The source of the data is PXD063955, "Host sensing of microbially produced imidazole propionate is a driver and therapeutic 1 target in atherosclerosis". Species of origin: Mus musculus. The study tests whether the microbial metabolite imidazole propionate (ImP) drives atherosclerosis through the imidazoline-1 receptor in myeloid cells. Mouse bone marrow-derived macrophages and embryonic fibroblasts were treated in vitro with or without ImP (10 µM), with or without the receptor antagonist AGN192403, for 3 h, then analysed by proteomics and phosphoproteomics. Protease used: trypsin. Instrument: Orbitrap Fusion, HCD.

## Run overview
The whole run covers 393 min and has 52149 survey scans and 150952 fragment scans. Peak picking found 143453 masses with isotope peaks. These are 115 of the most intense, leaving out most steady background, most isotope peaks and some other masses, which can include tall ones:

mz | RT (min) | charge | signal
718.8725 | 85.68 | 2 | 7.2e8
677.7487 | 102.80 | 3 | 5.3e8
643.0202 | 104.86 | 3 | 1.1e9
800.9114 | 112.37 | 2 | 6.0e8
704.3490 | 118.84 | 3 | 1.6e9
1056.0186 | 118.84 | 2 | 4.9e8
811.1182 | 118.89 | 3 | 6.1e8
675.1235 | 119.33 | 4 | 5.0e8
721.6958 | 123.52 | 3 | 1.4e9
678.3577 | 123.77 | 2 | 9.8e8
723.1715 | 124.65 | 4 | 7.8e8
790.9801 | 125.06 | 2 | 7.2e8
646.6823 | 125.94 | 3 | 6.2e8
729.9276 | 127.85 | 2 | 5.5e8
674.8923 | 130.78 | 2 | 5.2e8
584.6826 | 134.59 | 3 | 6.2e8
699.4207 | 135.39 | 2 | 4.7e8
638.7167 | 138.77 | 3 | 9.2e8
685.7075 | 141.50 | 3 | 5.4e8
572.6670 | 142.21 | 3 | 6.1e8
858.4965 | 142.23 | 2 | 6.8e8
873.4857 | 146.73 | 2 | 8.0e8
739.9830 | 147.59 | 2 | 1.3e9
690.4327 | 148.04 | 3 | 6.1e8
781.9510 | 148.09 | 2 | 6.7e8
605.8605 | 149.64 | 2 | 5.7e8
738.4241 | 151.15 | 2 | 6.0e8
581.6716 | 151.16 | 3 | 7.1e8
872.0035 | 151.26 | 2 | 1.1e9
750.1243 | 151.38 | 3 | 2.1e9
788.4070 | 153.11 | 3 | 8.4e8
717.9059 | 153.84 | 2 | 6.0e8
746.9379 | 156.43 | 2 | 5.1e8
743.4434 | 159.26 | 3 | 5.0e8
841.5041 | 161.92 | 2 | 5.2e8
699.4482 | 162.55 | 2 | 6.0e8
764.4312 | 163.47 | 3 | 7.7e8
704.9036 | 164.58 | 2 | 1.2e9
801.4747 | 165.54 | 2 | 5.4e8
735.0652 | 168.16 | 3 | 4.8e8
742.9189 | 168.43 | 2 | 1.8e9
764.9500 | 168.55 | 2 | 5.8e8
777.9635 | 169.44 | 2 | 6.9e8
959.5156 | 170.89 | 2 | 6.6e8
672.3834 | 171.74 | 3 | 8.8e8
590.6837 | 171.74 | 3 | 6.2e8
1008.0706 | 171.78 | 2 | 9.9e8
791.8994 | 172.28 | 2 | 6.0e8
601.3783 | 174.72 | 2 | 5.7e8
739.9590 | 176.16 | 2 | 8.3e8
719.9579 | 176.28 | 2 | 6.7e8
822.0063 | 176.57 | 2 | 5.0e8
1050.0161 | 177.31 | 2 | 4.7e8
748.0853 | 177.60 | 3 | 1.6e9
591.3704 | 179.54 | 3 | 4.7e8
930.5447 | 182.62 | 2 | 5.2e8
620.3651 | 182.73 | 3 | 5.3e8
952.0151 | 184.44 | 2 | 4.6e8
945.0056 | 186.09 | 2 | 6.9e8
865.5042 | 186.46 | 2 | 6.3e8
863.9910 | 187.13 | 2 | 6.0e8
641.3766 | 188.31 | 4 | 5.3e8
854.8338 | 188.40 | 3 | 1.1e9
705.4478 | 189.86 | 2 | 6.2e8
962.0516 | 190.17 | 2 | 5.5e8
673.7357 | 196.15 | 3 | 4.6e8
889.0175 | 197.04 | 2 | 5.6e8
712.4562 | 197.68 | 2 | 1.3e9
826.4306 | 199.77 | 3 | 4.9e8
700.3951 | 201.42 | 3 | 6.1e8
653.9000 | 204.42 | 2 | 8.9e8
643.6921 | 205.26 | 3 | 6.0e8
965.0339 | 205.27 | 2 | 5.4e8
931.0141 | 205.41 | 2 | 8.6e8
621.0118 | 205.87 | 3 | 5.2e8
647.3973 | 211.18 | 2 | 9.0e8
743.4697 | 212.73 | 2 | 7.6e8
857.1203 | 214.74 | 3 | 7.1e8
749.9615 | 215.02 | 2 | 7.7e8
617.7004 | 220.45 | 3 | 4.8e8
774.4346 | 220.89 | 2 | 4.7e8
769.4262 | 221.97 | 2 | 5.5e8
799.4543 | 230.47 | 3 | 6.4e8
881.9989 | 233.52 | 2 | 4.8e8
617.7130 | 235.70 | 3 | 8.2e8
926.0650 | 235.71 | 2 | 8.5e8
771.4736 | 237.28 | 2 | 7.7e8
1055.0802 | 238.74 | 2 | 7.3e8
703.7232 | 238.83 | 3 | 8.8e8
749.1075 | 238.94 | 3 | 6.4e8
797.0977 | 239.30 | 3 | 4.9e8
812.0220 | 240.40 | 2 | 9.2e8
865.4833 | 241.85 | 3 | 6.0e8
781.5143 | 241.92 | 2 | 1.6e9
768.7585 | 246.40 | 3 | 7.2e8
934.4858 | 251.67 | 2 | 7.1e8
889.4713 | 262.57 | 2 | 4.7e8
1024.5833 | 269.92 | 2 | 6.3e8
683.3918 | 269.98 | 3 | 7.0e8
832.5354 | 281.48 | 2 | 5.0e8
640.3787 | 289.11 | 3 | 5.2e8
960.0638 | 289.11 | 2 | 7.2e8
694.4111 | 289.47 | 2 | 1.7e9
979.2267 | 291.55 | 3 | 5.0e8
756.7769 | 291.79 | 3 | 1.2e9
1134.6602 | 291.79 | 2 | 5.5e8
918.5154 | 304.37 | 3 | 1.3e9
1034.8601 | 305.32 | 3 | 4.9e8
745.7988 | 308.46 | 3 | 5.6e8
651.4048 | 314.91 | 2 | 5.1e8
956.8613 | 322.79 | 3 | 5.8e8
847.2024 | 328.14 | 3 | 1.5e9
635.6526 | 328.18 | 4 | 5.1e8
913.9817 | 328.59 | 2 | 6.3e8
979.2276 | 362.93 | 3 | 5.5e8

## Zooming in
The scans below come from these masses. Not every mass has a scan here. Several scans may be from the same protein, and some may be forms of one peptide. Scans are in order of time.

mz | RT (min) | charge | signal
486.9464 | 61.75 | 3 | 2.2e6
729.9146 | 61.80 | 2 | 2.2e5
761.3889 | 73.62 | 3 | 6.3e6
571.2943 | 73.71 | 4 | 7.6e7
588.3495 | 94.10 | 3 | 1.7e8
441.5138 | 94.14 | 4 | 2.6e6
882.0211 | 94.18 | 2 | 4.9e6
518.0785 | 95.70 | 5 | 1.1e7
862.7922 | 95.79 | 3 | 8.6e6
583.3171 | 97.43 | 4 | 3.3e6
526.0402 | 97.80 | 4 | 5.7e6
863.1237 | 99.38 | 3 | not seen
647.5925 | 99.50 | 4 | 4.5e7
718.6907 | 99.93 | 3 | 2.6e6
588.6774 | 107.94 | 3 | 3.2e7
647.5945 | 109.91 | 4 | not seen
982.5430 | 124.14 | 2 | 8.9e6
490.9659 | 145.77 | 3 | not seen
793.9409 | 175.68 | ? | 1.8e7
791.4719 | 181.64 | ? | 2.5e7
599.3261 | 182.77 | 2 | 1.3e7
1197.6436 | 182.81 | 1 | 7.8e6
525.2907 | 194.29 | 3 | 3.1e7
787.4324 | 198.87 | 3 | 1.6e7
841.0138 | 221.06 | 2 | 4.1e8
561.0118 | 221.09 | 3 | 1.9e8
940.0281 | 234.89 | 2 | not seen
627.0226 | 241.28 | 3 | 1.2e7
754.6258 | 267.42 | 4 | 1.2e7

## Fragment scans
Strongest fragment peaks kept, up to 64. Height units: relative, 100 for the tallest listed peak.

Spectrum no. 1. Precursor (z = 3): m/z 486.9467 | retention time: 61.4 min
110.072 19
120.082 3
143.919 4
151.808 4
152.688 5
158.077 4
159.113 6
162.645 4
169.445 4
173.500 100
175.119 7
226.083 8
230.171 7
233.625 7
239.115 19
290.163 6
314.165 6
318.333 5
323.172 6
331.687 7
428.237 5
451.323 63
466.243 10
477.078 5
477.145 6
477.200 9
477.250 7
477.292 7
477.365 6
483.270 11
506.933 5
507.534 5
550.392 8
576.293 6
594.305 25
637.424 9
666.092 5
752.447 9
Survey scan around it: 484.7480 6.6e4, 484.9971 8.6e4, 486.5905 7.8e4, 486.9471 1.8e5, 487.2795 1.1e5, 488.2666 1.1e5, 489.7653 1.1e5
Candidates, best first:
- HTLNQIDSVK(tmtpro)	99%
Interpreted peaks: H immonium 110.072, b4++ 233.625, b2 239.115, y1 451.323, b4 466.243, y2 550.392, b5-H2O 576.293, b5 594.305, y3 637.424, y4 752.447

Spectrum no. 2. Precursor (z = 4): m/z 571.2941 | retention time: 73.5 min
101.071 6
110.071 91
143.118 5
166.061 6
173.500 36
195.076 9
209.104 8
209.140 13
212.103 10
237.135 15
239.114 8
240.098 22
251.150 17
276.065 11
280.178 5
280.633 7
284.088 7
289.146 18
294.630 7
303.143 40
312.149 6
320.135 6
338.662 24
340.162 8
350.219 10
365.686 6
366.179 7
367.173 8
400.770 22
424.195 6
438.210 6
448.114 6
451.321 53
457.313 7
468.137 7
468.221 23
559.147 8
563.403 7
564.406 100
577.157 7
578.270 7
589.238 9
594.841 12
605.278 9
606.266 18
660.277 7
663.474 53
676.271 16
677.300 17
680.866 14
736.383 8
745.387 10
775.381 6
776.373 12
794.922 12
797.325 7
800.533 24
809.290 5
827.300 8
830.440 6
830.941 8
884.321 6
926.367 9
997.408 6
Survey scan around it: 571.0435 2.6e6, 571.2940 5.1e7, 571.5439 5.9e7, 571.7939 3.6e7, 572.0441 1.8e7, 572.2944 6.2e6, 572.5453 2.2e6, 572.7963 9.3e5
Candidates, best first:
- QQTQHAVEGDC(cam)DIHVLK(tmtpro)	99%
Interpreted peaks: a1 101.071, H immonium 110.071, internal HA 209.104, internal HV-CO 209.140, internal HV 237.135, b2-H2O 239.114, b2-NH3 240.098, internal IH 251.150, internal DC(cam) 276.065, b5-H2O++ 303.143, b5++ 312.149, b6-H2O++ 338.662, b3-H2O 340.162, internal IHV 350.219, internal DIH 366.179, internal TQH 367.173, y4++ 400.770, internal TQHA 438.210, internal GDC(cam)D 448.114, y1 451.321, y5++ 457.313, b4-H2O 468.221, y2 564.406, y7++ 594.841, b5-H2O 605.278, b5-NH3 606.266, y3 663.474, b12-H2O++ 676.271, b6-NH3 677.300, y9++ 680.866, y10-H2O++ 736.383, y10++ 745.387, b7-H2O 775.381, b7-NH3 776.373, y11++ 794.922, y4 800.533, y12++ 830.440, y12++ 13C 830.941

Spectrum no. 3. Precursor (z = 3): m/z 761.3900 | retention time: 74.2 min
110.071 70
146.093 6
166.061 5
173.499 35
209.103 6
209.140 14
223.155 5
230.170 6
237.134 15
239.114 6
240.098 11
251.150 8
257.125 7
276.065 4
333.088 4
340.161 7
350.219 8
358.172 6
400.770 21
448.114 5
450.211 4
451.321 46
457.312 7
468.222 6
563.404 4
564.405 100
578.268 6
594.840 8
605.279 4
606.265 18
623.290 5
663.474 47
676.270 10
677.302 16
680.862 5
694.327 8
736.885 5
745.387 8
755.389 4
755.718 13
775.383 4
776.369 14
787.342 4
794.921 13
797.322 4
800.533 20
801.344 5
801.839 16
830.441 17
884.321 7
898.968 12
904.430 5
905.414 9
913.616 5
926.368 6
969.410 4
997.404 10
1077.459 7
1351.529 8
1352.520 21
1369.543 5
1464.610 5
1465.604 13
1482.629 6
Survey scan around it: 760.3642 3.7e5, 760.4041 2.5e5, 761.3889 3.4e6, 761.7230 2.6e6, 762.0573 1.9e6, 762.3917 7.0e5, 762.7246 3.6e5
The same neutral mass as scan 2, at another charge. Recurring here: that scan's y4, y4++, y5++, y7++, y9++, y10++, y11++ and y12++.
Candidates, best first:
- QQTQHAVEGDC(cam)DIHVLK(tmtpro)	99%
Interpreted peaks: H immonium 110.071, internal HA 209.103, internal HV-CO 209.140, internal IH-CO 223.155, internal HV 237.134, b2-H2O 239.114, b2-NH3 240.098, internal IH 251.150, b2 257.125, internal DC(cam) 276.065, internal GDC(cam) 333.088, b3-H2O 340.161, internal IHV 350.219, b3 358.172, y4++ 400.770, internal GDC(cam)D 448.114, y1 451.321, y5++ 457.312, b4-H2O 468.222, y2 564.405, y7++ 594.840, b5-H2O 605.279, b5-NH3 606.265, b5 623.290, y3 663.474, b12-H2O++ 676.270, b6-NH3 677.302, y9++ 680.862, b6 694.327, y10++ 745.387, precursor-H2O+++ 755.389, precursor-NH3+++ 755.718, b7-H2O 775.383, b7-NH3 776.369, y11++ 794.921, y4 800.533, b14-H2O++ 801.344, b14-NH3++ 801.839, y12++ 830.441, y13++ 898.968, b8-H2O 904.430, b8-NH3 905.414, y5 913.616, b10-NH3 1077.459, b12-H2O 1351.529, b12-NH3 1352.520, b12 1369.543, b13-H2O 1464.610, b13-NH3 1465.604, b13 1482.629

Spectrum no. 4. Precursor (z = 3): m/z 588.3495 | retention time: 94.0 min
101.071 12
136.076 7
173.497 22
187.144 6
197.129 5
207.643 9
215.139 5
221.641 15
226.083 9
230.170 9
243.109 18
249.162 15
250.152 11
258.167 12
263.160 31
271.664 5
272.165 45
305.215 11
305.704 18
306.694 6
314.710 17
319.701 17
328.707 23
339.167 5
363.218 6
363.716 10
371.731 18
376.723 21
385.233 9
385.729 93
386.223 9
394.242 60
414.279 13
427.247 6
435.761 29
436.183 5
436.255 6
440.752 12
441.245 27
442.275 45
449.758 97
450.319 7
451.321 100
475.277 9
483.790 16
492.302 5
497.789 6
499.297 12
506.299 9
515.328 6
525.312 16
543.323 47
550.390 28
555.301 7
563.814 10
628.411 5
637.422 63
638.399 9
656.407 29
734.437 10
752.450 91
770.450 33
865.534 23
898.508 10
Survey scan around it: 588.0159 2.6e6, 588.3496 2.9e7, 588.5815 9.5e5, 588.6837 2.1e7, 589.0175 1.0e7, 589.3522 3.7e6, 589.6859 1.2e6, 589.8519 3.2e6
Compared with scan 1, the neutral mass is about 304.21 Da heavier. Shared peaks include scan 1's y1, y2, y3 and y4. Moved by the same mass, divided by the ion's charge: scan 1's b2 to 543.323, b4 to 770.450, b4++ to 385.729, b5 to 898.508.
Candidates, best first:
- (tmtpro)-HTLNQIDSVK(tmtpro)	99%
Interpreted peaks: Q immonium 101.071, internal TL-CO 187.144, internal TL-H2O 197.129, internal TL 215.139, b1++ 221.641, internal NQ 243.109, b2-H2O++ 263.160, b2++ 272.165, cleaved tag 305.215, b3-H2O++ 319.701, b3++ 328.707, b4++ 385.729, a1 414.279, b5-H2O++ 440.752, b5-NH3++ 441.245, b1 442.275, b5++ 449.758, y1 451.321, b6-NH3++ 497.789, b6++ 506.299, a2 515.328, b2-H2O 525.312, b2 543.323, y2 550.390, b7-NH3++ 555.301, b7++ 563.814, a3 628.411, y3 637.422, b3-H2O 638.399, b3 656.407, y4-H2O 734.437, y4 752.450, b4 770.450, y5 865.534, b5 898.508

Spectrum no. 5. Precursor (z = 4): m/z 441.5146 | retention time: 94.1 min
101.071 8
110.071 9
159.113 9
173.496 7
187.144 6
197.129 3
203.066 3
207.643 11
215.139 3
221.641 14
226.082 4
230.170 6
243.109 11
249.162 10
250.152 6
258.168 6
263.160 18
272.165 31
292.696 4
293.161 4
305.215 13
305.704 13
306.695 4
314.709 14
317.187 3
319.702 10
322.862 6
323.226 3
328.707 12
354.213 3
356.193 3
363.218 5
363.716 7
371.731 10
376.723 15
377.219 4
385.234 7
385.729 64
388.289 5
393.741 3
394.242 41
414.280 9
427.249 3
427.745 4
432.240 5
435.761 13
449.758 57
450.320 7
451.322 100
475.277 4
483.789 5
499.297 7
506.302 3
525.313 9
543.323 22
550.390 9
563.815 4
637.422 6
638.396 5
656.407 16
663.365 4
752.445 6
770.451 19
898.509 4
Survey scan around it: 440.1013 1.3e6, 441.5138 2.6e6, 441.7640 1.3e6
The same neutral mass as scan 4, in a different charge state and at about the same time. Shared peaks include that scan's b5, b5++, b6++, b7++, y1, y2, y3 and y4.
Candidates, best first:
- (tmtpro)-HTLNQIDSVK(tmtpro)	99%
Interpreted peaks: Q immonium 101.071, H immonium 110.071, internal TL-CO 187.144, internal TL-H2O 197.129, internal DS 203.066, internal TL 215.139, b1++ 221.641, internal NQ 243.109, b2-H2O++ 263.160, b2++ 272.165, cleaved tag 305.215, b3-H2O++ 319.702, b3++ 328.707, internal LNQ 356.193, b4-NH3++ 377.219, b4++ 385.729, a1 414.280, b5++ 449.758, y1 451.322, b6++ 506.302, b2-H2O 525.313, b2 543.323, y2 550.390, b7++ 563.815, y3 637.422, b3-H2O 638.396, b3 656.407, y4 752.445, b4 770.451, b5 898.509

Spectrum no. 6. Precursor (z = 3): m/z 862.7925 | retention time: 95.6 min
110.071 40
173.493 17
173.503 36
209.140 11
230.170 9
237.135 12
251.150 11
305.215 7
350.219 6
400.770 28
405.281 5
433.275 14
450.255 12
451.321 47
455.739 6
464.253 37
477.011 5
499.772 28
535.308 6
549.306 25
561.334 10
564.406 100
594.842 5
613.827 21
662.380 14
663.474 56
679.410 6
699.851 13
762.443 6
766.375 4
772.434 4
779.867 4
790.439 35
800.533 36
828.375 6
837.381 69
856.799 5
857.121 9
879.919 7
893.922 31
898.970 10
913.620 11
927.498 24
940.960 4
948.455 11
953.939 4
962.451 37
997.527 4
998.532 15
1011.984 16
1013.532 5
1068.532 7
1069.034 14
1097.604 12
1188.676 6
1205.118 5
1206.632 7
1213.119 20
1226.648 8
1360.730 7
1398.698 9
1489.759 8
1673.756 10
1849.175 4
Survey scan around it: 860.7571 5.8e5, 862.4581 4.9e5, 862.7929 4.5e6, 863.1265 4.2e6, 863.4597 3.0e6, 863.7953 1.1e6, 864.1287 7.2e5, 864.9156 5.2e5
Relative to scan 3, this peptide measures about 304.21 Da heavier. Shared peaks include scan 3's y1, y2, y3, y4, y4++, y5, y7++ and y13++. Shifted by that mass: that scan's b2 to 561.334, b3 to 662.380, b5 to 927.498, b6 to 998.532, b12 to 1673.756.
Candidates, best first:
- (tmtpro)-QQTQHAVEGDC(cam)DIHVLK(tmtpro)	99%
Interpreted peaks: H immonium 110.071, internal HV-CO 209.140, internal HV 237.135, internal IH 251.150, cleaved tag 305.215, internal IHV 350.219, y4++ 400.770, a1 405.281, b1 433.275, y1 451.321, b5-NH3++ 455.739, b5++ 464.253, b6++ 499.772, b7++ 549.306, b2 561.334, y2 564.406, y7++ 594.842, b8++ 613.827, b3 662.380, y3 663.474, b10++ 699.851, a4 762.443, b4-H2O 772.434, b11++ 779.867, b4 790.439, y4 800.533, b12-H2O++ 828.375, b12++ 837.381, precursor-NH3+++ 857.121, b13++ 893.922, y13++ 898.970, y5 913.620, b5 927.498, b14-NH3++ 953.939, b14++ 962.451, b6 998.532, b15++ 1011.984, y15++ 1013.532, b16++ 1068.532, y16-NH3++ 1069.034, b7 1097.604, y7 1188.676, b8 1226.648, y9 1360.730, b10 1398.698, y10 1489.759, b12 1673.756

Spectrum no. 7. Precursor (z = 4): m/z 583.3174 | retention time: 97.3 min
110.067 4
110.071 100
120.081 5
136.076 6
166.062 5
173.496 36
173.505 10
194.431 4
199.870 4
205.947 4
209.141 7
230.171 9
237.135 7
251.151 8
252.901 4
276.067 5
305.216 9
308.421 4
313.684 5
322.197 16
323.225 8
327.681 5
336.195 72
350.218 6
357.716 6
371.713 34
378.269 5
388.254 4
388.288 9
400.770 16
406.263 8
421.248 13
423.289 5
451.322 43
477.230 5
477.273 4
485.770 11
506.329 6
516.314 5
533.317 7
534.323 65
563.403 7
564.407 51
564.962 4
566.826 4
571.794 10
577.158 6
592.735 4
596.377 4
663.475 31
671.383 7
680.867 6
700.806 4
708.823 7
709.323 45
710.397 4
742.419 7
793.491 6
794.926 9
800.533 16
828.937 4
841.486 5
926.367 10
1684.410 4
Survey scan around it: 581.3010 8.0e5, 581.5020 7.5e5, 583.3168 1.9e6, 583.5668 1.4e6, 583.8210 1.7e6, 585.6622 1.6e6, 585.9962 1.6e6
Against scan 3, the neutral mass is about 48.09 Da heavier. Recurring here: scan 3's y1, y2, y3, y4, y4++, y9++ and y11++. Shifted by that mass: scan 3's b3 to 406.263 (b1 here), b5 to 671.383 (b3 here), b6 to 742.419 (b4 here).
Candidates, best first:
- (tmtpro)-TQHAVEGDC(cam)DIHVLK(tmtpro)	99%
Interpreted peaks: H immonium 110.071, internal HV-CO 209.141, internal HV 237.135, internal IH 251.151, internal DC(cam) 276.067, cleaved tag 305.216, b3-NH3++ 327.681, b3++ 336.195, internal IHV 350.218, b4++ 371.713, a1 378.269, y4++ 400.770, b1 406.263, b5++ 421.248, y1 451.322, b6++ 485.770, a2 506.329, b2-H2O 516.314, b2 534.323, y2 564.407, b8++ 571.794, y3 663.475, b3 671.383, y9++ 680.867, b10-NH3++ 700.806, b10++ 709.323, b4 742.419, y11++ 794.926, y4 800.533, b5 841.486

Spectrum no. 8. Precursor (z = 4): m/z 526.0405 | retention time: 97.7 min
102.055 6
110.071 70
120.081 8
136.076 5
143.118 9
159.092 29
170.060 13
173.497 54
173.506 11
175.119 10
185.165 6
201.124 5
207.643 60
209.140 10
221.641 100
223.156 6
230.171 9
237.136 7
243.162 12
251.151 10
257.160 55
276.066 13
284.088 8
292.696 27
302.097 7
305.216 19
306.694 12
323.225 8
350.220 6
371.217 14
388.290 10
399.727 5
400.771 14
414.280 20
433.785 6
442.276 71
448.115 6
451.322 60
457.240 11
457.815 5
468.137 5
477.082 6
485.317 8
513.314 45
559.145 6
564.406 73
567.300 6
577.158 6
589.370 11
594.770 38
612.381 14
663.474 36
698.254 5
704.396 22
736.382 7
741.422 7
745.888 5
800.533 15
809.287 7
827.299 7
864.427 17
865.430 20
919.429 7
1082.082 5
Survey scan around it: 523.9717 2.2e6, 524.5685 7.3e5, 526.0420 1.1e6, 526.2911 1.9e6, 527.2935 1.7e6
Relative to scan 2, the neutral mass is about 181.01 Da lighter. The peaks in common include that scan's y1, y2, y3, y4 and y4++. Shifted by that mass, divided by the ion's charge: scan 2's b5++ to 221.641 (b1++ here).
Candidates, best first:
- (tmtpro)-HAVEGDC(cam)DIHVLK(tmtpro)	99%
Interpreted peaks: E immonium 102.055, H immonium 110.071, internal HV-CO 209.140, b1++ 221.641, internal IH-CO 223.156, internal HV 237.136, internal IH 251.151, b2++ 257.160, internal DC(cam) 276.066, internal EGD-H2O 284.088, internal EGD 302.097, cleaved tag 305.216, b3++ 306.694, internal IHV 350.220, b4++ 371.217, b5++ 399.727, y4++ 400.771, a1 414.280, b1 442.276, internal GDC(cam)D 448.115, y1 451.322, b6++ 457.240, a2 485.317, b2 513.314, y2 564.406, b8++ 594.770, b3 612.381, y3 663.474, y10-H2O++ 736.382, b4 741.422, y4 800.533

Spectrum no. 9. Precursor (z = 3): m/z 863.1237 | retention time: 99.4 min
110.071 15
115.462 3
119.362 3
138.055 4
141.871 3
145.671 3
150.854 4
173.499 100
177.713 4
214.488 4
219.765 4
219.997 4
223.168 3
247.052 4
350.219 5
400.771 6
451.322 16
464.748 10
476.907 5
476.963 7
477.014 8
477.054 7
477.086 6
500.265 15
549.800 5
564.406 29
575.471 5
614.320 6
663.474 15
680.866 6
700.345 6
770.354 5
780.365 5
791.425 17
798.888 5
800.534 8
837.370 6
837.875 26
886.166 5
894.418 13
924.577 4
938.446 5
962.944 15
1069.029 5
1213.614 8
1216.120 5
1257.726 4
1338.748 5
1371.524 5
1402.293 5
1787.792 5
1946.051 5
Relative to scan 6, this peptide measures about 0.99 Da heavier. Shared peaks include scan 6's y1, y2, y3, y4 and y4++. Shifted by that mass, divided by the ion's charge: scan 6's b4 to 791.425, b5++ to 464.748, b6++ to 500.265, b7++ to 549.800, b8++ to 614.320.
Candidates, best first:
- (tmtpro)-Q(deam)QTQHAVEGDC(cam)DIHVLK(tmtpro)	55%
- (tmtpro)-QQTQ(deam)HAVEGDC(cam)DIHVLK(tmtpro)	25%
- (tmtpro)-QQ(deam)TQHAVEGDC(cam)DIHVLK(tmtpro)	20%
Interpreted peaks (first sequence): H immonium 110.071, internal IHV 350.219, y4++ 400.771, y1 451.322, b5++ 464.748, b6++ 500.265, b7++ 549.800, y2 564.406, b8++ 614.320, y3 663.474, y9++ 680.866, b10++ 700.345, b11++ 780.365, b4 791.425, y4 800.534, b12++ 837.875, b13++ 894.418, b14++ 962.944, b16++ 1069.029

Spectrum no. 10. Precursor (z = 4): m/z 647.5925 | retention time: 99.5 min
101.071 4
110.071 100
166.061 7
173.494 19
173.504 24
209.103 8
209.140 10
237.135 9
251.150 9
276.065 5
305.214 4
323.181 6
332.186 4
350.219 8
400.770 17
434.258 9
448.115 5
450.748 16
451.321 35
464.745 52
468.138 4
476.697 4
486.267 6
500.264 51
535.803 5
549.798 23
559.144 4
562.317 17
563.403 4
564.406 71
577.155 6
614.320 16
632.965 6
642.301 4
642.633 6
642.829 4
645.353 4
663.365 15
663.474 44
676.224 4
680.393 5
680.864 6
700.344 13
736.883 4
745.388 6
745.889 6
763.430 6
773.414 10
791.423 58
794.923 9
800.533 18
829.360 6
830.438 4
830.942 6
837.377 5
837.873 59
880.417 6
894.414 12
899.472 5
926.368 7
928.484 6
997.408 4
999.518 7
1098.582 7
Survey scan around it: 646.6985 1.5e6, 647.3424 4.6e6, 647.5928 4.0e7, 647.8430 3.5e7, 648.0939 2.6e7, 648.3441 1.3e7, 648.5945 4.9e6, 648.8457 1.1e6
Against scan 6, this peptide measures about 0.99 Da heavier. Recurring here: that scan's y1, y2, y3, y4 and y4++. Shifted by that mass: that scan's b1 to 434.258, b2 to 562.317, b3 to 663.365, b4 to 791.423, b5 to 928.484.
Candidates, best first:
- (tmtpro)-Q(deam)QTQHAVEGDC(cam)DIHVLK(tmtpro)	98%
Interpreted peaks: Q immonium 101.071, H immonium 110.071, internal HA 209.103, internal HV-CO 209.140, internal HV 237.135, internal IH 251.150, internal DC(cam) 276.065, y5+++ 305.214, internal IHV 350.219, y4++ 400.770, b1 434.258, internal GDC(cam)D 448.115, y1 451.321, b5++ 464.745, b6++ 500.264, b7++ 549.798, b2 562.317, y2 564.406, b8++ 614.320, b14+++ 642.301, b14+++ 13C 642.633, b9++ 642.829, b3-H2O 645.353, b3 663.365, y3 663.474, y9++ 680.864, b10++ 700.344, y10++ 745.388, y10++ 13C 745.889, a4 763.430, b4-H2O 773.414, b4 791.423, y11++ 794.923, y4 800.533, b12-NH3++ 829.360, y12++ 830.438, y12++ 13C 830.942, b12++ 837.873, b13++ 894.414, b5 928.484, b6 999.518, b7 1098.582

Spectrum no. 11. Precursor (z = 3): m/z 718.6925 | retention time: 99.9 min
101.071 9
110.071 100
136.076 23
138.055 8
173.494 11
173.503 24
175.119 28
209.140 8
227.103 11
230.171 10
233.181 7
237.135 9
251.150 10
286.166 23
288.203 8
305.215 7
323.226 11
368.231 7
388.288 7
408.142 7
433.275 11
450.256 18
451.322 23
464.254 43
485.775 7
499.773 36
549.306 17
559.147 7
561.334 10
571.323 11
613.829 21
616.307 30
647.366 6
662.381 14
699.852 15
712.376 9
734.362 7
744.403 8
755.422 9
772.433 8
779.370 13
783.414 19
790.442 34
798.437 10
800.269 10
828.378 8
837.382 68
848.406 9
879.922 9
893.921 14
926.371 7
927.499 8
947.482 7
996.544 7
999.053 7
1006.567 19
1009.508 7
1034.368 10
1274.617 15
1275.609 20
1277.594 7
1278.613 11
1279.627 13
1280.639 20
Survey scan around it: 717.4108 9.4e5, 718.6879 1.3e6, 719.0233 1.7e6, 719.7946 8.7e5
Relative to scan 6, the neutral mass is about 432.30 Da lighter. Recurring here: that scan's b5, b5++, b6++, b7++, b8++, b10++, b12++ and b13++. Moved by the same mass: scan 6's y4 to 368.231 (y3 here).
Candidates, best first:
- (tmtpro)-QQTQHAVEGDC(cam)DIHVL	99%
Interpreted peaks: Q immonium 101.071, H immonium 110.071, internal HV-CO 209.140, internal HV 237.135, internal IH 251.150, cleaved tag 305.215, y3 368.231, b1 433.275, b5++ 464.254, b6++ 499.773, b7++ 549.306, b2 561.334, b8++ 613.829, b3 662.381, b10++ 699.852, b4-H2O 772.433, b4 790.442, b12-H2O++ 828.378, b12++ 837.382, b13++ 893.921, b5 927.499

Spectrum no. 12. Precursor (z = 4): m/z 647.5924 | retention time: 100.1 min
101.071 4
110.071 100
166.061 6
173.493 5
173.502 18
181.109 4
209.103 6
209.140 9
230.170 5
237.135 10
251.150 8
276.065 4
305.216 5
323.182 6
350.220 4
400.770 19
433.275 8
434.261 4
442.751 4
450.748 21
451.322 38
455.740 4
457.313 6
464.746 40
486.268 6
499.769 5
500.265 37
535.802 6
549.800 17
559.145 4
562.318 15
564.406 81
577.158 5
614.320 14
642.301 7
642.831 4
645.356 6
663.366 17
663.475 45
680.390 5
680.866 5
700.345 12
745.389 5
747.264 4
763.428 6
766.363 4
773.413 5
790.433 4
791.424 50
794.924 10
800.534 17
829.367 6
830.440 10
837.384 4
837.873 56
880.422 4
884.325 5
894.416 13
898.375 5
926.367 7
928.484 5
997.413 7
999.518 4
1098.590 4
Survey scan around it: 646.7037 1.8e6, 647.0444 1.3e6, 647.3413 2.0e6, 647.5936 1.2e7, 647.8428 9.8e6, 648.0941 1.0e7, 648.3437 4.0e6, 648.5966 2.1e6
The same precursor as scan 10. A modification may sit on another residue here, which would move the fragments between the two sites. Shared peaks include scan 10's y2, y3, y4, y4++, y9++, y10++, y11++ and y12++.
Candidates, best first:
- (tmtpro)-QQ(deam)TQHAVEGDC(cam)DIHVLK(tmtpro)	60%
- (tmtpro)-Q(deam)QTQHAVEGDC(cam)DIHVLK(tmtpro)	35%
Interpreted peaks (first sequence): Q immonium 101.071, H immonium 110.071, internal HA-CO 181.109, internal HA 209.103, internal HV-CO 209.140, internal HV 237.135, internal IH 251.150, internal DC(cam) 276.065, cleaved tag 305.216, internal IHV 350.220, y4++ 400.770, b1 433.275, y1 451.322, b5-H2O++ 455.740, y5++ 457.313, b5++ 464.746, b6++ 500.265, b7++ 549.800, b2 562.318, y2 564.406, b8++ 614.320, b14+++ 642.301, b9++ 642.831, b3-H2O 645.356, b3 663.366, y3 663.475, y9++ 680.866, b10++ 700.345, y10++ 745.389, a4 763.428, b4-H2O 773.413, b4 791.424, y11++ 794.924, y4 800.534, b12-NH3++ 829.367, y12++ 830.440, b12++ 837.873, b13++ 894.416, b5 928.484, b6 999.518, b7 1098.590

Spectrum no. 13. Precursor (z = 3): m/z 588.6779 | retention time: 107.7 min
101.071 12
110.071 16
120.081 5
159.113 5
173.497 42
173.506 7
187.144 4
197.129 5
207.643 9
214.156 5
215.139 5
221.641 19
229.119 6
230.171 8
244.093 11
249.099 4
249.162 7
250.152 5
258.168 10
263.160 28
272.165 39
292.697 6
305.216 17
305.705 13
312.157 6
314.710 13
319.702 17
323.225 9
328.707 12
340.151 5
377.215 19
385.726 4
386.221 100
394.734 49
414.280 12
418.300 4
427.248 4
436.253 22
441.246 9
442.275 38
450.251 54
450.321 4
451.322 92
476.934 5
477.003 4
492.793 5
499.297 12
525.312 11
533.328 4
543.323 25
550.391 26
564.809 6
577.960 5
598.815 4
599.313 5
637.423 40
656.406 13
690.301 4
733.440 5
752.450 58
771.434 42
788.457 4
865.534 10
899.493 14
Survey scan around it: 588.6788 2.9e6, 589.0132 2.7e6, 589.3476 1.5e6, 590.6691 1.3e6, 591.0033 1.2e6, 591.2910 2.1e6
Compared with scan 5, the neutral mass is about 0.98 Da heavier. Shared peaks include that scan's b2, b2++, b3, b3++, y1, y2, y3 and y4. Shifted by that mass, divided by the ion's charge: scan 5's b4 to 771.434, b4++ to 386.221, b5 to 899.493, b5++ to 450.251.
Candidates, best first:
- (tmtpro)-HTLN(deam)QIDSVK(tmtpro)	99%
Interpreted peaks: Q immonium 101.071, H immonium 110.071, internal TL-CO 187.144, internal TL-H2O 197.129, internal TL 215.139, b1++ 221.641, internal LN(deam) 229.119, internal N(deam)Q 244.093, b2-H2O++ 263.160, b2++ 272.165, cleaved tag 305.216, b3-H2O++ 319.702, b3++ 328.707, b4-H2O++ 377.215, b4++ 386.221, a1 414.280, b5-H2O++ 441.246, b1 442.275, b5++ 450.251, y1 451.322, b2-H2O 525.312, b2 543.323, y2 550.391, b8-H2O++ 598.815, b8-NH3++ 599.313, y3 637.423, b3 656.406, y4 752.450, b4 771.434, y5 865.534, b5 899.493

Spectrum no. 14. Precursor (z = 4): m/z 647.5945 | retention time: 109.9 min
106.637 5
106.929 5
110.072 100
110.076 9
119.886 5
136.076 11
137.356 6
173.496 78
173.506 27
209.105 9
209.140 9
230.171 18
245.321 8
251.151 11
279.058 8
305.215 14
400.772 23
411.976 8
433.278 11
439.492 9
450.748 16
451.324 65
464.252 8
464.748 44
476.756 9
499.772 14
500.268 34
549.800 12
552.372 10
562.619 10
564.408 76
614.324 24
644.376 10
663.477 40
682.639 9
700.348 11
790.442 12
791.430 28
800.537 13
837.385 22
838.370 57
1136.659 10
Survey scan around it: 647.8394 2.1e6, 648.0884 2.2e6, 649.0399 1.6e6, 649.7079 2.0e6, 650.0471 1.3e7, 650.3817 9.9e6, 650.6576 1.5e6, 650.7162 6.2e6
The same precursor as scan 10, but 10 min later. A modification may sit on another residue here, which would move the fragments between the two sites. Shared peaks include scan 10's b8++, b10++, y1, y2, y3, y4, y4++ and y5+++.
Candidates, best first:
- (tmtpro)-QQTQ(deam)HAVEGDC(cam)DIHVLK(tmtpro)	85%
- (tmtpro)-QQ(deam)TQHAVEGDC(cam)DIHVLK(tmtpro)	10%
Interpreted peaks (first sequence): H immonium 110.072, internal HA 209.105, internal IH 251.151, y5+++ 305.215, y4++ 400.772, b1 433.278, y1 451.324, b5++ 464.748, b6++ 500.268, b7++ 549.800, y2 564.408, b8++ 614.324, b3-H2O 644.376, y3 663.477, b10++ 700.348, b4 791.430, y4 800.537

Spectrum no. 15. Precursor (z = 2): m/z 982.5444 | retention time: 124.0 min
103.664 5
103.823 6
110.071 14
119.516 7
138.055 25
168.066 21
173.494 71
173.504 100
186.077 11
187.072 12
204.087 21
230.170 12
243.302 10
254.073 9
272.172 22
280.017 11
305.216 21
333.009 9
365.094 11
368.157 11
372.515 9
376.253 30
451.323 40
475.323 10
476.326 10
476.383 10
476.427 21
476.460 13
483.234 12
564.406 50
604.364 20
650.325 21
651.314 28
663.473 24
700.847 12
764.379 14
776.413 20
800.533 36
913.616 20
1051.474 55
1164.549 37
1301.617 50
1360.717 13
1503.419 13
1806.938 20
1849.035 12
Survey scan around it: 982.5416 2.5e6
Compared with scan 8, this peptide measures about 137.06 Da lighter. The peaks in common include that scan's y1, y2, y3 and y4. Moved by the same mass: scan 8's b2 to 376.253 (b1 here), b3 to 475.323 (b2 here), b4 to 604.364 (b3 here).
Candidates, best first:
- (tmtpro)-AVEGDC(cam)DIHVLK(tmtpro)	99%
Interpreted peaks: H immonium 110.071, internal EG 187.072, cleaved tag 305.216, b1 376.253, y1 451.323, b2 475.323, y2 564.406, b3 604.364, b9++ 651.314, y3 663.473, b10++ 700.847, b5 776.413, y4 800.533, y5 913.616, b7 1051.474, b8 1164.549, b9 1301.617, y9 1360.717

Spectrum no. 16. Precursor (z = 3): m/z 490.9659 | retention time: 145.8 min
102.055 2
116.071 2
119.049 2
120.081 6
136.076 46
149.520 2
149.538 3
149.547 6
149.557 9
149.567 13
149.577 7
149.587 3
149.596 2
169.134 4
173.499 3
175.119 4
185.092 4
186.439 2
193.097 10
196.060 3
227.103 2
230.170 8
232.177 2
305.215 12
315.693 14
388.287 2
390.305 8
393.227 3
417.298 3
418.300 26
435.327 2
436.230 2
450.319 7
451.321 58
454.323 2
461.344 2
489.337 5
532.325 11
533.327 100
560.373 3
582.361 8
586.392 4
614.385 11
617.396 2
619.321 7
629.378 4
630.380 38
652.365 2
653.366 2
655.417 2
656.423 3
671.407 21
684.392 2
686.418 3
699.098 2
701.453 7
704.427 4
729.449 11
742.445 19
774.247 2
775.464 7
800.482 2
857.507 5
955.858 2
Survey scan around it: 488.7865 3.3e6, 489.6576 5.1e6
Candidates, best first:
- (tmtpro)-LDPVAGYK(tmtpro)	99%
Interpreted peaks: Y immonium 136.076, cleaved tag 305.215, a1 390.305, b1 418.300, y1 451.321, b2 533.327, y2 614.385, b3 630.380, y3 671.407, a4 701.453, b4 729.449, y4 742.445, b5 800.482, b6 857.507

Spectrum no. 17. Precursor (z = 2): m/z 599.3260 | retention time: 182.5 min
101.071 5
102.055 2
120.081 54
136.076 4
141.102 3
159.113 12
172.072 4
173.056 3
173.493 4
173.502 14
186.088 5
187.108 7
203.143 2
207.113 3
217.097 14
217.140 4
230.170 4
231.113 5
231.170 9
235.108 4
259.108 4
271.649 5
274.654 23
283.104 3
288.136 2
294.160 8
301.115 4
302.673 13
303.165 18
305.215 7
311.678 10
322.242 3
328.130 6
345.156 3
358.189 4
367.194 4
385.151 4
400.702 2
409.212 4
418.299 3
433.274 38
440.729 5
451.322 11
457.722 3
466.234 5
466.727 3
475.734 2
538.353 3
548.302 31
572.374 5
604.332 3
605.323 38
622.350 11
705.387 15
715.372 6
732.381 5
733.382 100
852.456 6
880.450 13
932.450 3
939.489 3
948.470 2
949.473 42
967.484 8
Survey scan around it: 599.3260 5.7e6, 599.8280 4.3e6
Candidates, best first:
- (tmtpro)-QDGQFSVL	99%
Interpreted peaks: Q immonium 101.071, F immonium 120.081, internal SV-CO 159.113, internal DG 173.056, internal GQ 186.088, internal SV 187.108, internal FS-CO 207.113, internal FS-H2O 217.097, y2 231.170, internal FS 235.108, internal DGQ 301.115, cleaved tag 305.215, b1 433.274, b2 548.302, b3 605.323, a4 705.387, b4-H2O 715.372, b4 733.382, a5 852.456, b5 880.450, a6 939.489, b6-H2O 949.473, b6 967.484

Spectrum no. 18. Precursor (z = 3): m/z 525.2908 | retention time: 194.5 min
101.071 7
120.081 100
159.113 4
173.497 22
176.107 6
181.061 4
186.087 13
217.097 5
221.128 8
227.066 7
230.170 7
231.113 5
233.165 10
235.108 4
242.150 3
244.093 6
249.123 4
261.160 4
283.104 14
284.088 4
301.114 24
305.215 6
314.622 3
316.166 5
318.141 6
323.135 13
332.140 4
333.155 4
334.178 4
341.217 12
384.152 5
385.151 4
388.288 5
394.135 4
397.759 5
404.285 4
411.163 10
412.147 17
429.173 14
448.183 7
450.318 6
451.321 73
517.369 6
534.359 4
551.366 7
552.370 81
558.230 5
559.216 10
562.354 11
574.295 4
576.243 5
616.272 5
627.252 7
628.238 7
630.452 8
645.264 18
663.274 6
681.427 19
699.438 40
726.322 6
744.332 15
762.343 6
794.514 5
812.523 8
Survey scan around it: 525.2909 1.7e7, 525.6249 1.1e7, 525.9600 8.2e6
Candidates, best first:
- QDGQFSVLFTK(tmtpro)	99%
Interpreted peaks: a1 101.071, F immonium 120.081, internal GQ 186.087, internal FS-H2O 217.097, internal FT-CO 221.128, b2-NH3 227.066, internal FT-H2O 231.113, internal LF-CO 233.165, internal FS 235.108, b2 244.093, internal FT 249.123, internal LF 261.160, b3-H2O 283.104, b3-NH3 284.088, b3 301.114, cleaved tag 305.215, internal FSV-H2O 316.166, internal GQF 333.155, internal FSV 334.178, y3-H2O++ 341.217, y4-H2O++ 397.759, b4-H2O 411.163, b4-NH3 412.147, b4 429.173, internal DGQF 448.183, y1 451.321, y2-H2O 534.359, y2 552.370, b5-H2O 558.230, b5-NH3 559.216, b5 576.243, b6-H2O 645.264, b6 663.274, y3-H2O 681.427, y3 699.438, b7-H2O 744.332, b7 762.343, y4-H2O 794.514, y4 812.523

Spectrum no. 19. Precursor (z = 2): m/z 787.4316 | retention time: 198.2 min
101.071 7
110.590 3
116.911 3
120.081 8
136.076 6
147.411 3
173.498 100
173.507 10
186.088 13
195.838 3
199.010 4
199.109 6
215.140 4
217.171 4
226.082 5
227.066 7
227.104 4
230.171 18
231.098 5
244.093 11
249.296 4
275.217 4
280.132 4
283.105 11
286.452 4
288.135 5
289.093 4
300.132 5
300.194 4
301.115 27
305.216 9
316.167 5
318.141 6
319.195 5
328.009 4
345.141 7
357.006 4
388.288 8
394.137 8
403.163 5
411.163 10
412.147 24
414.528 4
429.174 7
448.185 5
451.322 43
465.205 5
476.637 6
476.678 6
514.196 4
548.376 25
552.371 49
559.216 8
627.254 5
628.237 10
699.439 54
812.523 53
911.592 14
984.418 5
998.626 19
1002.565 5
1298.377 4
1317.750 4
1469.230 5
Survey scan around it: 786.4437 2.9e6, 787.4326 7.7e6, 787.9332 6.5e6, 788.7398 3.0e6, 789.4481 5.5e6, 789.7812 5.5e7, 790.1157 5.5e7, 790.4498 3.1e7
Same neutral mass as scan 18, at another charge, but 4 min later. Shared peaks include scan 18's b2, b3, b4, y1, y2, y3 and y4.
Candidates, best first:
- QDGQFSVLFTK(tmtpro)	99%
Interpreted peaks: a1 101.071, F immonium 120.081, internal GQ 186.088, b2-H2O 226.082, b2-NH3 227.066, b2 244.093, b3-H2O 283.105, internal SVL 300.194, b3 301.115, cleaved tag 305.216, b4-H2O 411.163, b4-NH3 412.147, b4 429.174, internal DGQF 448.185, y1 451.322, y2 552.371, b5-NH3 559.216, y3 699.439, y4 812.523, y5 911.592, y6 998.626

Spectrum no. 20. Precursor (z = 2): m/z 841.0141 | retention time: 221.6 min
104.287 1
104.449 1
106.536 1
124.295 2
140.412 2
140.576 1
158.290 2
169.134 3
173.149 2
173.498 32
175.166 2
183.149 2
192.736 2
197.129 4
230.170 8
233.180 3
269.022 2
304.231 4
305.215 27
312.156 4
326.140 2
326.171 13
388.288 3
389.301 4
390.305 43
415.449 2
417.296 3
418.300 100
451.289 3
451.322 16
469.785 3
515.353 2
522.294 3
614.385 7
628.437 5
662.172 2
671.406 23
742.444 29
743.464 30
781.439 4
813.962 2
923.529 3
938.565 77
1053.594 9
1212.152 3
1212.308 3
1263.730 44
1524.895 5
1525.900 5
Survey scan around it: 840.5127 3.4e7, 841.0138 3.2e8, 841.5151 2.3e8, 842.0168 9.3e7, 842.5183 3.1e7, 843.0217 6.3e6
Against scan 16, the neutral mass is about 210.14 Da heavier. The peaks in common include that scan's b1, y1, y2, y3 and y4. Shifted by that mass: that scan's b2 to 743.464 (b4 here).
Candidates, best first:
- (tmtpro)-IPLDPVAGYK(tmtpro)	99%
Interpreted peaks: internal PV-CO 169.134, internal PV 197.129, cleaved tag 305.215, internal DPV 312.156, internal PLD 326.171, a1 390.305, b1 418.300, y1 451.322, y6++ 469.785, b2 515.353, internal PLDPV 522.294, y2 614.385, b3 628.437, y3 671.406, y4 742.444, b4 743.464, y6 938.565, y7 1053.594, y9 1263.730

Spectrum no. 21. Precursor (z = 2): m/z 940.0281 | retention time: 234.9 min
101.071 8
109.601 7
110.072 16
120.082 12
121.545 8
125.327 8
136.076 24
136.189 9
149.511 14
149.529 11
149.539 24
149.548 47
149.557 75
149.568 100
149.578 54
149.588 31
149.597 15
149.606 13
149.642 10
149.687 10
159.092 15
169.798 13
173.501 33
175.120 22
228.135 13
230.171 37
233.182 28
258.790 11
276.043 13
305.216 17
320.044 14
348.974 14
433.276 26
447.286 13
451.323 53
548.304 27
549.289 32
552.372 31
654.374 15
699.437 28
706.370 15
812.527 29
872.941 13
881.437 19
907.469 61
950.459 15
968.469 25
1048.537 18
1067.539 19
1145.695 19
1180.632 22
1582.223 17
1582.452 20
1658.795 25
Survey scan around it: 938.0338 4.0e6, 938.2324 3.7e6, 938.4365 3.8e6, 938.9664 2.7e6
Against scan 18, the neutral mass is about 305.19 Da heavier. The peaks in common include that scan's y1, y2, y3 and y4. Moved by the same mass: scan 18's b5 to 881.437, b6 to 968.469, b7 to 1067.539.
Candidates, best first:
- (tmtpro)-QDGQ(deam)FSVLFTK(tmtpro)	90%
Interpreted peaks: Q immonium 101.071, F immonium 120.082, cleaved tag 305.216, b1 433.276, y1 451.323, b2 548.304, y2 552.372, y3 699.437, y4 812.527, b5 881.437, b6-H2O 950.459, b6 968.469, b7 1067.539, y7 1145.695, b8 1180.632

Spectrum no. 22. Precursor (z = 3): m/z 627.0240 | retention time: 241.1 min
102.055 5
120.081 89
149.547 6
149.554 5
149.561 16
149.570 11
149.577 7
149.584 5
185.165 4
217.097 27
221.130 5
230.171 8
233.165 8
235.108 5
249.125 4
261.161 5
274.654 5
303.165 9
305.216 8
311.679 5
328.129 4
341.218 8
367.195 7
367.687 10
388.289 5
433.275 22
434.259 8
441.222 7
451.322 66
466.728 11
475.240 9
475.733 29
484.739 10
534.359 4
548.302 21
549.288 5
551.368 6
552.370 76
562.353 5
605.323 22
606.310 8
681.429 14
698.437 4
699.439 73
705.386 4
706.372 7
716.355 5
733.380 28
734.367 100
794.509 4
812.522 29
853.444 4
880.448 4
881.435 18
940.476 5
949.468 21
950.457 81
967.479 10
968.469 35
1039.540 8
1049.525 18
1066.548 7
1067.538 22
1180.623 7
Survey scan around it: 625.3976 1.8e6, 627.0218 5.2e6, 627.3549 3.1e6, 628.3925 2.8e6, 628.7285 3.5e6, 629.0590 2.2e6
The same neutral mass as scan 21, at another charge, but 6 min later. Shared peaks include scan 21's b5, b6, b7, b8, y1, y2, y3 and y4.
Candidates, best first:
- (tmtpro)-QDGQ(deam)FSVLFTK(tmtpro)	98%
Interpreted peaks: F immonium 120.081, internal FS-H2O 217.097, internal FT-CO 221.130, internal LF-CO 233.165, internal FS 235.108, internal FT 249.125, internal LF 261.161, cleaved tag 305.216, y3-H2O++ 341.218, b1 433.275, y1 451.322, y2-H2O 534.359, b2 548.302, y2 552.370, b3 605.323, y3-H2O 681.429, y3 699.439, a4 706.372, b4-H2O 716.355, b4 734.367, y4-H2O 794.509, y4 812.522, a5 853.444, b5 881.435, a6 940.476, b6-H2O 950.457, b6 968.469, a7 1039.540, b7-H2O 1049.525, b7 1067.538, b8 1180.623

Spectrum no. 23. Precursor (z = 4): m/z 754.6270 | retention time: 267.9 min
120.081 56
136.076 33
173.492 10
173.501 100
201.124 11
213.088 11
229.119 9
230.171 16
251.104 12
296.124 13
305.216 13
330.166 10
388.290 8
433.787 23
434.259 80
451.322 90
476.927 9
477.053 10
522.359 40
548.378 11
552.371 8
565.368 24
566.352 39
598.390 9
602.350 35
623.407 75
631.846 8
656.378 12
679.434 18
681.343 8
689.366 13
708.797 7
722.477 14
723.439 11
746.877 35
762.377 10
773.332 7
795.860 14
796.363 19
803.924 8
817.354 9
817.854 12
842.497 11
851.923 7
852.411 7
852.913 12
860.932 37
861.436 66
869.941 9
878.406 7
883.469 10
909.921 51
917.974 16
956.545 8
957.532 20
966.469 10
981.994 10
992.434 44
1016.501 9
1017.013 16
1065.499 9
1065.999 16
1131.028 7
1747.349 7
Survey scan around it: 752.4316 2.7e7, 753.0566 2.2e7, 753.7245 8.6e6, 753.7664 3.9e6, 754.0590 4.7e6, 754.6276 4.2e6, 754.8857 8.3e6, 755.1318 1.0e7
Candidates, best first:
- (tmtpro)-EPAC(cam)DDPDTEQAALAAVDYIN(deam)K(tmtpro)	90%
Interpreted peaks: Y immonium 136.076, cleaved tag 305.216, b1 434.259, y1 451.322, y2 566.352, b3 602.350, y9++ 656.378, y3 679.434, b4 762.377, y4 842.497, y5 957.532, b6 992.434

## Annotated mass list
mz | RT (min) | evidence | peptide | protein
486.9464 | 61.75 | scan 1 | HTLNQIDSVK(tmtpro) | AHSG of Bos taurus, a contaminant
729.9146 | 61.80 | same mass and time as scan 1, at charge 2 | HTLNQIDSVK(tmtpro) | AHSG of Bos taurus, a contaminant
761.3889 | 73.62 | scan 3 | QQTQHAVEGDC(cam)DIHVLK(tmtpro) | AHSG of Bos taurus, a contaminant
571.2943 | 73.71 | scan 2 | QQTQHAVEGDC(cam)DIHVLK(tmtpro) | AHSG of Bos taurus, a contaminant
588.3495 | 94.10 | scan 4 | (tmtpro)-HTLNQIDSVK(tmtpro) | AHSG of Bos taurus, a contaminant
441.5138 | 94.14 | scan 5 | (tmtpro)-HTLNQIDSVK(tmtpro) | AHSG of Bos taurus, a contaminant
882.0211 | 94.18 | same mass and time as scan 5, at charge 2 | (tmtpro)-HTLNQIDSVK(tmtpro) | AHSG of Bos taurus, a contaminant
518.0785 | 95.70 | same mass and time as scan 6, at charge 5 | (tmtpro)-QQTQHAVEGDC(cam)DIHVLK(tmtpro) | AHSG of Bos taurus, a contaminant
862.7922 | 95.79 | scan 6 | (tmtpro)-QQTQHAVEGDC(cam)DIHVLK(tmtpro) | AHSG of Bos taurus, a contaminant
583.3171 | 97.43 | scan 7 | (tmtpro)-TQHAVEGDC(cam)DIHVLK(tmtpro) | AHSG of Bos taurus, a contaminant
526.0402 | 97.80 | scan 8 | (tmtpro)-HAVEGDC(cam)DIHVLK(tmtpro) | AHSG of Bos taurus, a contaminant
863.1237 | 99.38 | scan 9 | (tmtpro)-Q(deam)QTQHAVEGDC(cam)DIHVLK(tmtpro) (site uncertain) | AHSG of Bos taurus, a contaminant
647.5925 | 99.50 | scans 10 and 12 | (tmtpro)-Q(deam)QTQHAVEGDC(cam)DIHVLK(tmtpro) | AHSG of Bos taurus, a contaminant
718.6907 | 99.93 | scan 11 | (tmtpro)-QQTQHAVEGDC(cam)DIHVL | AHSG of Bos taurus, a contaminant
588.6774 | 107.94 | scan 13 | (tmtpro)-HTLN(deam)QIDSVK(tmtpro) | AHSG of Bos taurus, a contaminant
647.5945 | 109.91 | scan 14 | (tmtpro)-QQTQ(deam)HAVEGDC(cam)DIHVLK(tmtpro) (site uncertain) | AHSG of Bos taurus, a contaminant
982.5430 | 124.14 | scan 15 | (tmtpro)-AVEGDC(cam)DIHVLK(tmtpro) | AHSG of Bos taurus, a contaminant
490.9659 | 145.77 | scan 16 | (tmtpro)-LDPVAGYK(tmtpro) | AHSG of Bos taurus, a contaminant
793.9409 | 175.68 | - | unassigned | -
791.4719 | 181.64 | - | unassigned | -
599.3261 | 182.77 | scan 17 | (tmtpro)-QDGQFSVL | AHSG of Bos taurus, a contaminant
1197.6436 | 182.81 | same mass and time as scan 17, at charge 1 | (tmtpro)-QDGQFSVL | AHSG of Bos taurus, a contaminant
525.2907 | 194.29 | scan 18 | QDGQFSVLFTK(tmtpro) | AHSG of Bos taurus, a contaminant
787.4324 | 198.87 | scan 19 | QDGQFSVLFTK(tmtpro) | AHSG of Bos taurus, a contaminant
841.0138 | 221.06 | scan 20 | (tmtpro)-IPLDPVAGYK(tmtpro) | AHSG of Bos taurus, a contaminant
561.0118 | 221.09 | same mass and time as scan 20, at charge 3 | (tmtpro)-IPLDPVAGYK(tmtpro) | AHSG of Bos taurus, a contaminant
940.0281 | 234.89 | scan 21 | (tmtpro)-QDGQ(deam)FSVLFTK(tmtpro) | AHSG of Bos taurus, a contaminant
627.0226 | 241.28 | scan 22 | (tmtpro)-QDGQ(deam)FSVLFTK(tmtpro) | AHSG of Bos taurus, a contaminant
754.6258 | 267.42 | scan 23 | (tmtpro)-EPAC(cam)DDPDTEQAALAAVDYIN(deam)K(tmtpro) | AHSG of Bos taurus, a contaminant

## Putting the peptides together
- Scans 1, 2, 3, 4, 5, 6, 7, 8, 9, 10, 11, 12, 13, 14, 15, 16, 17, 18, 19, 20, 21, 22 and 23: 11 peptides of Alpha-2-HS-glycoprotein (AHSG, P12763, Bos taurus), a common contaminant. These scans cover residues 19-50, 58-67 and 104-131 of its 359 residues.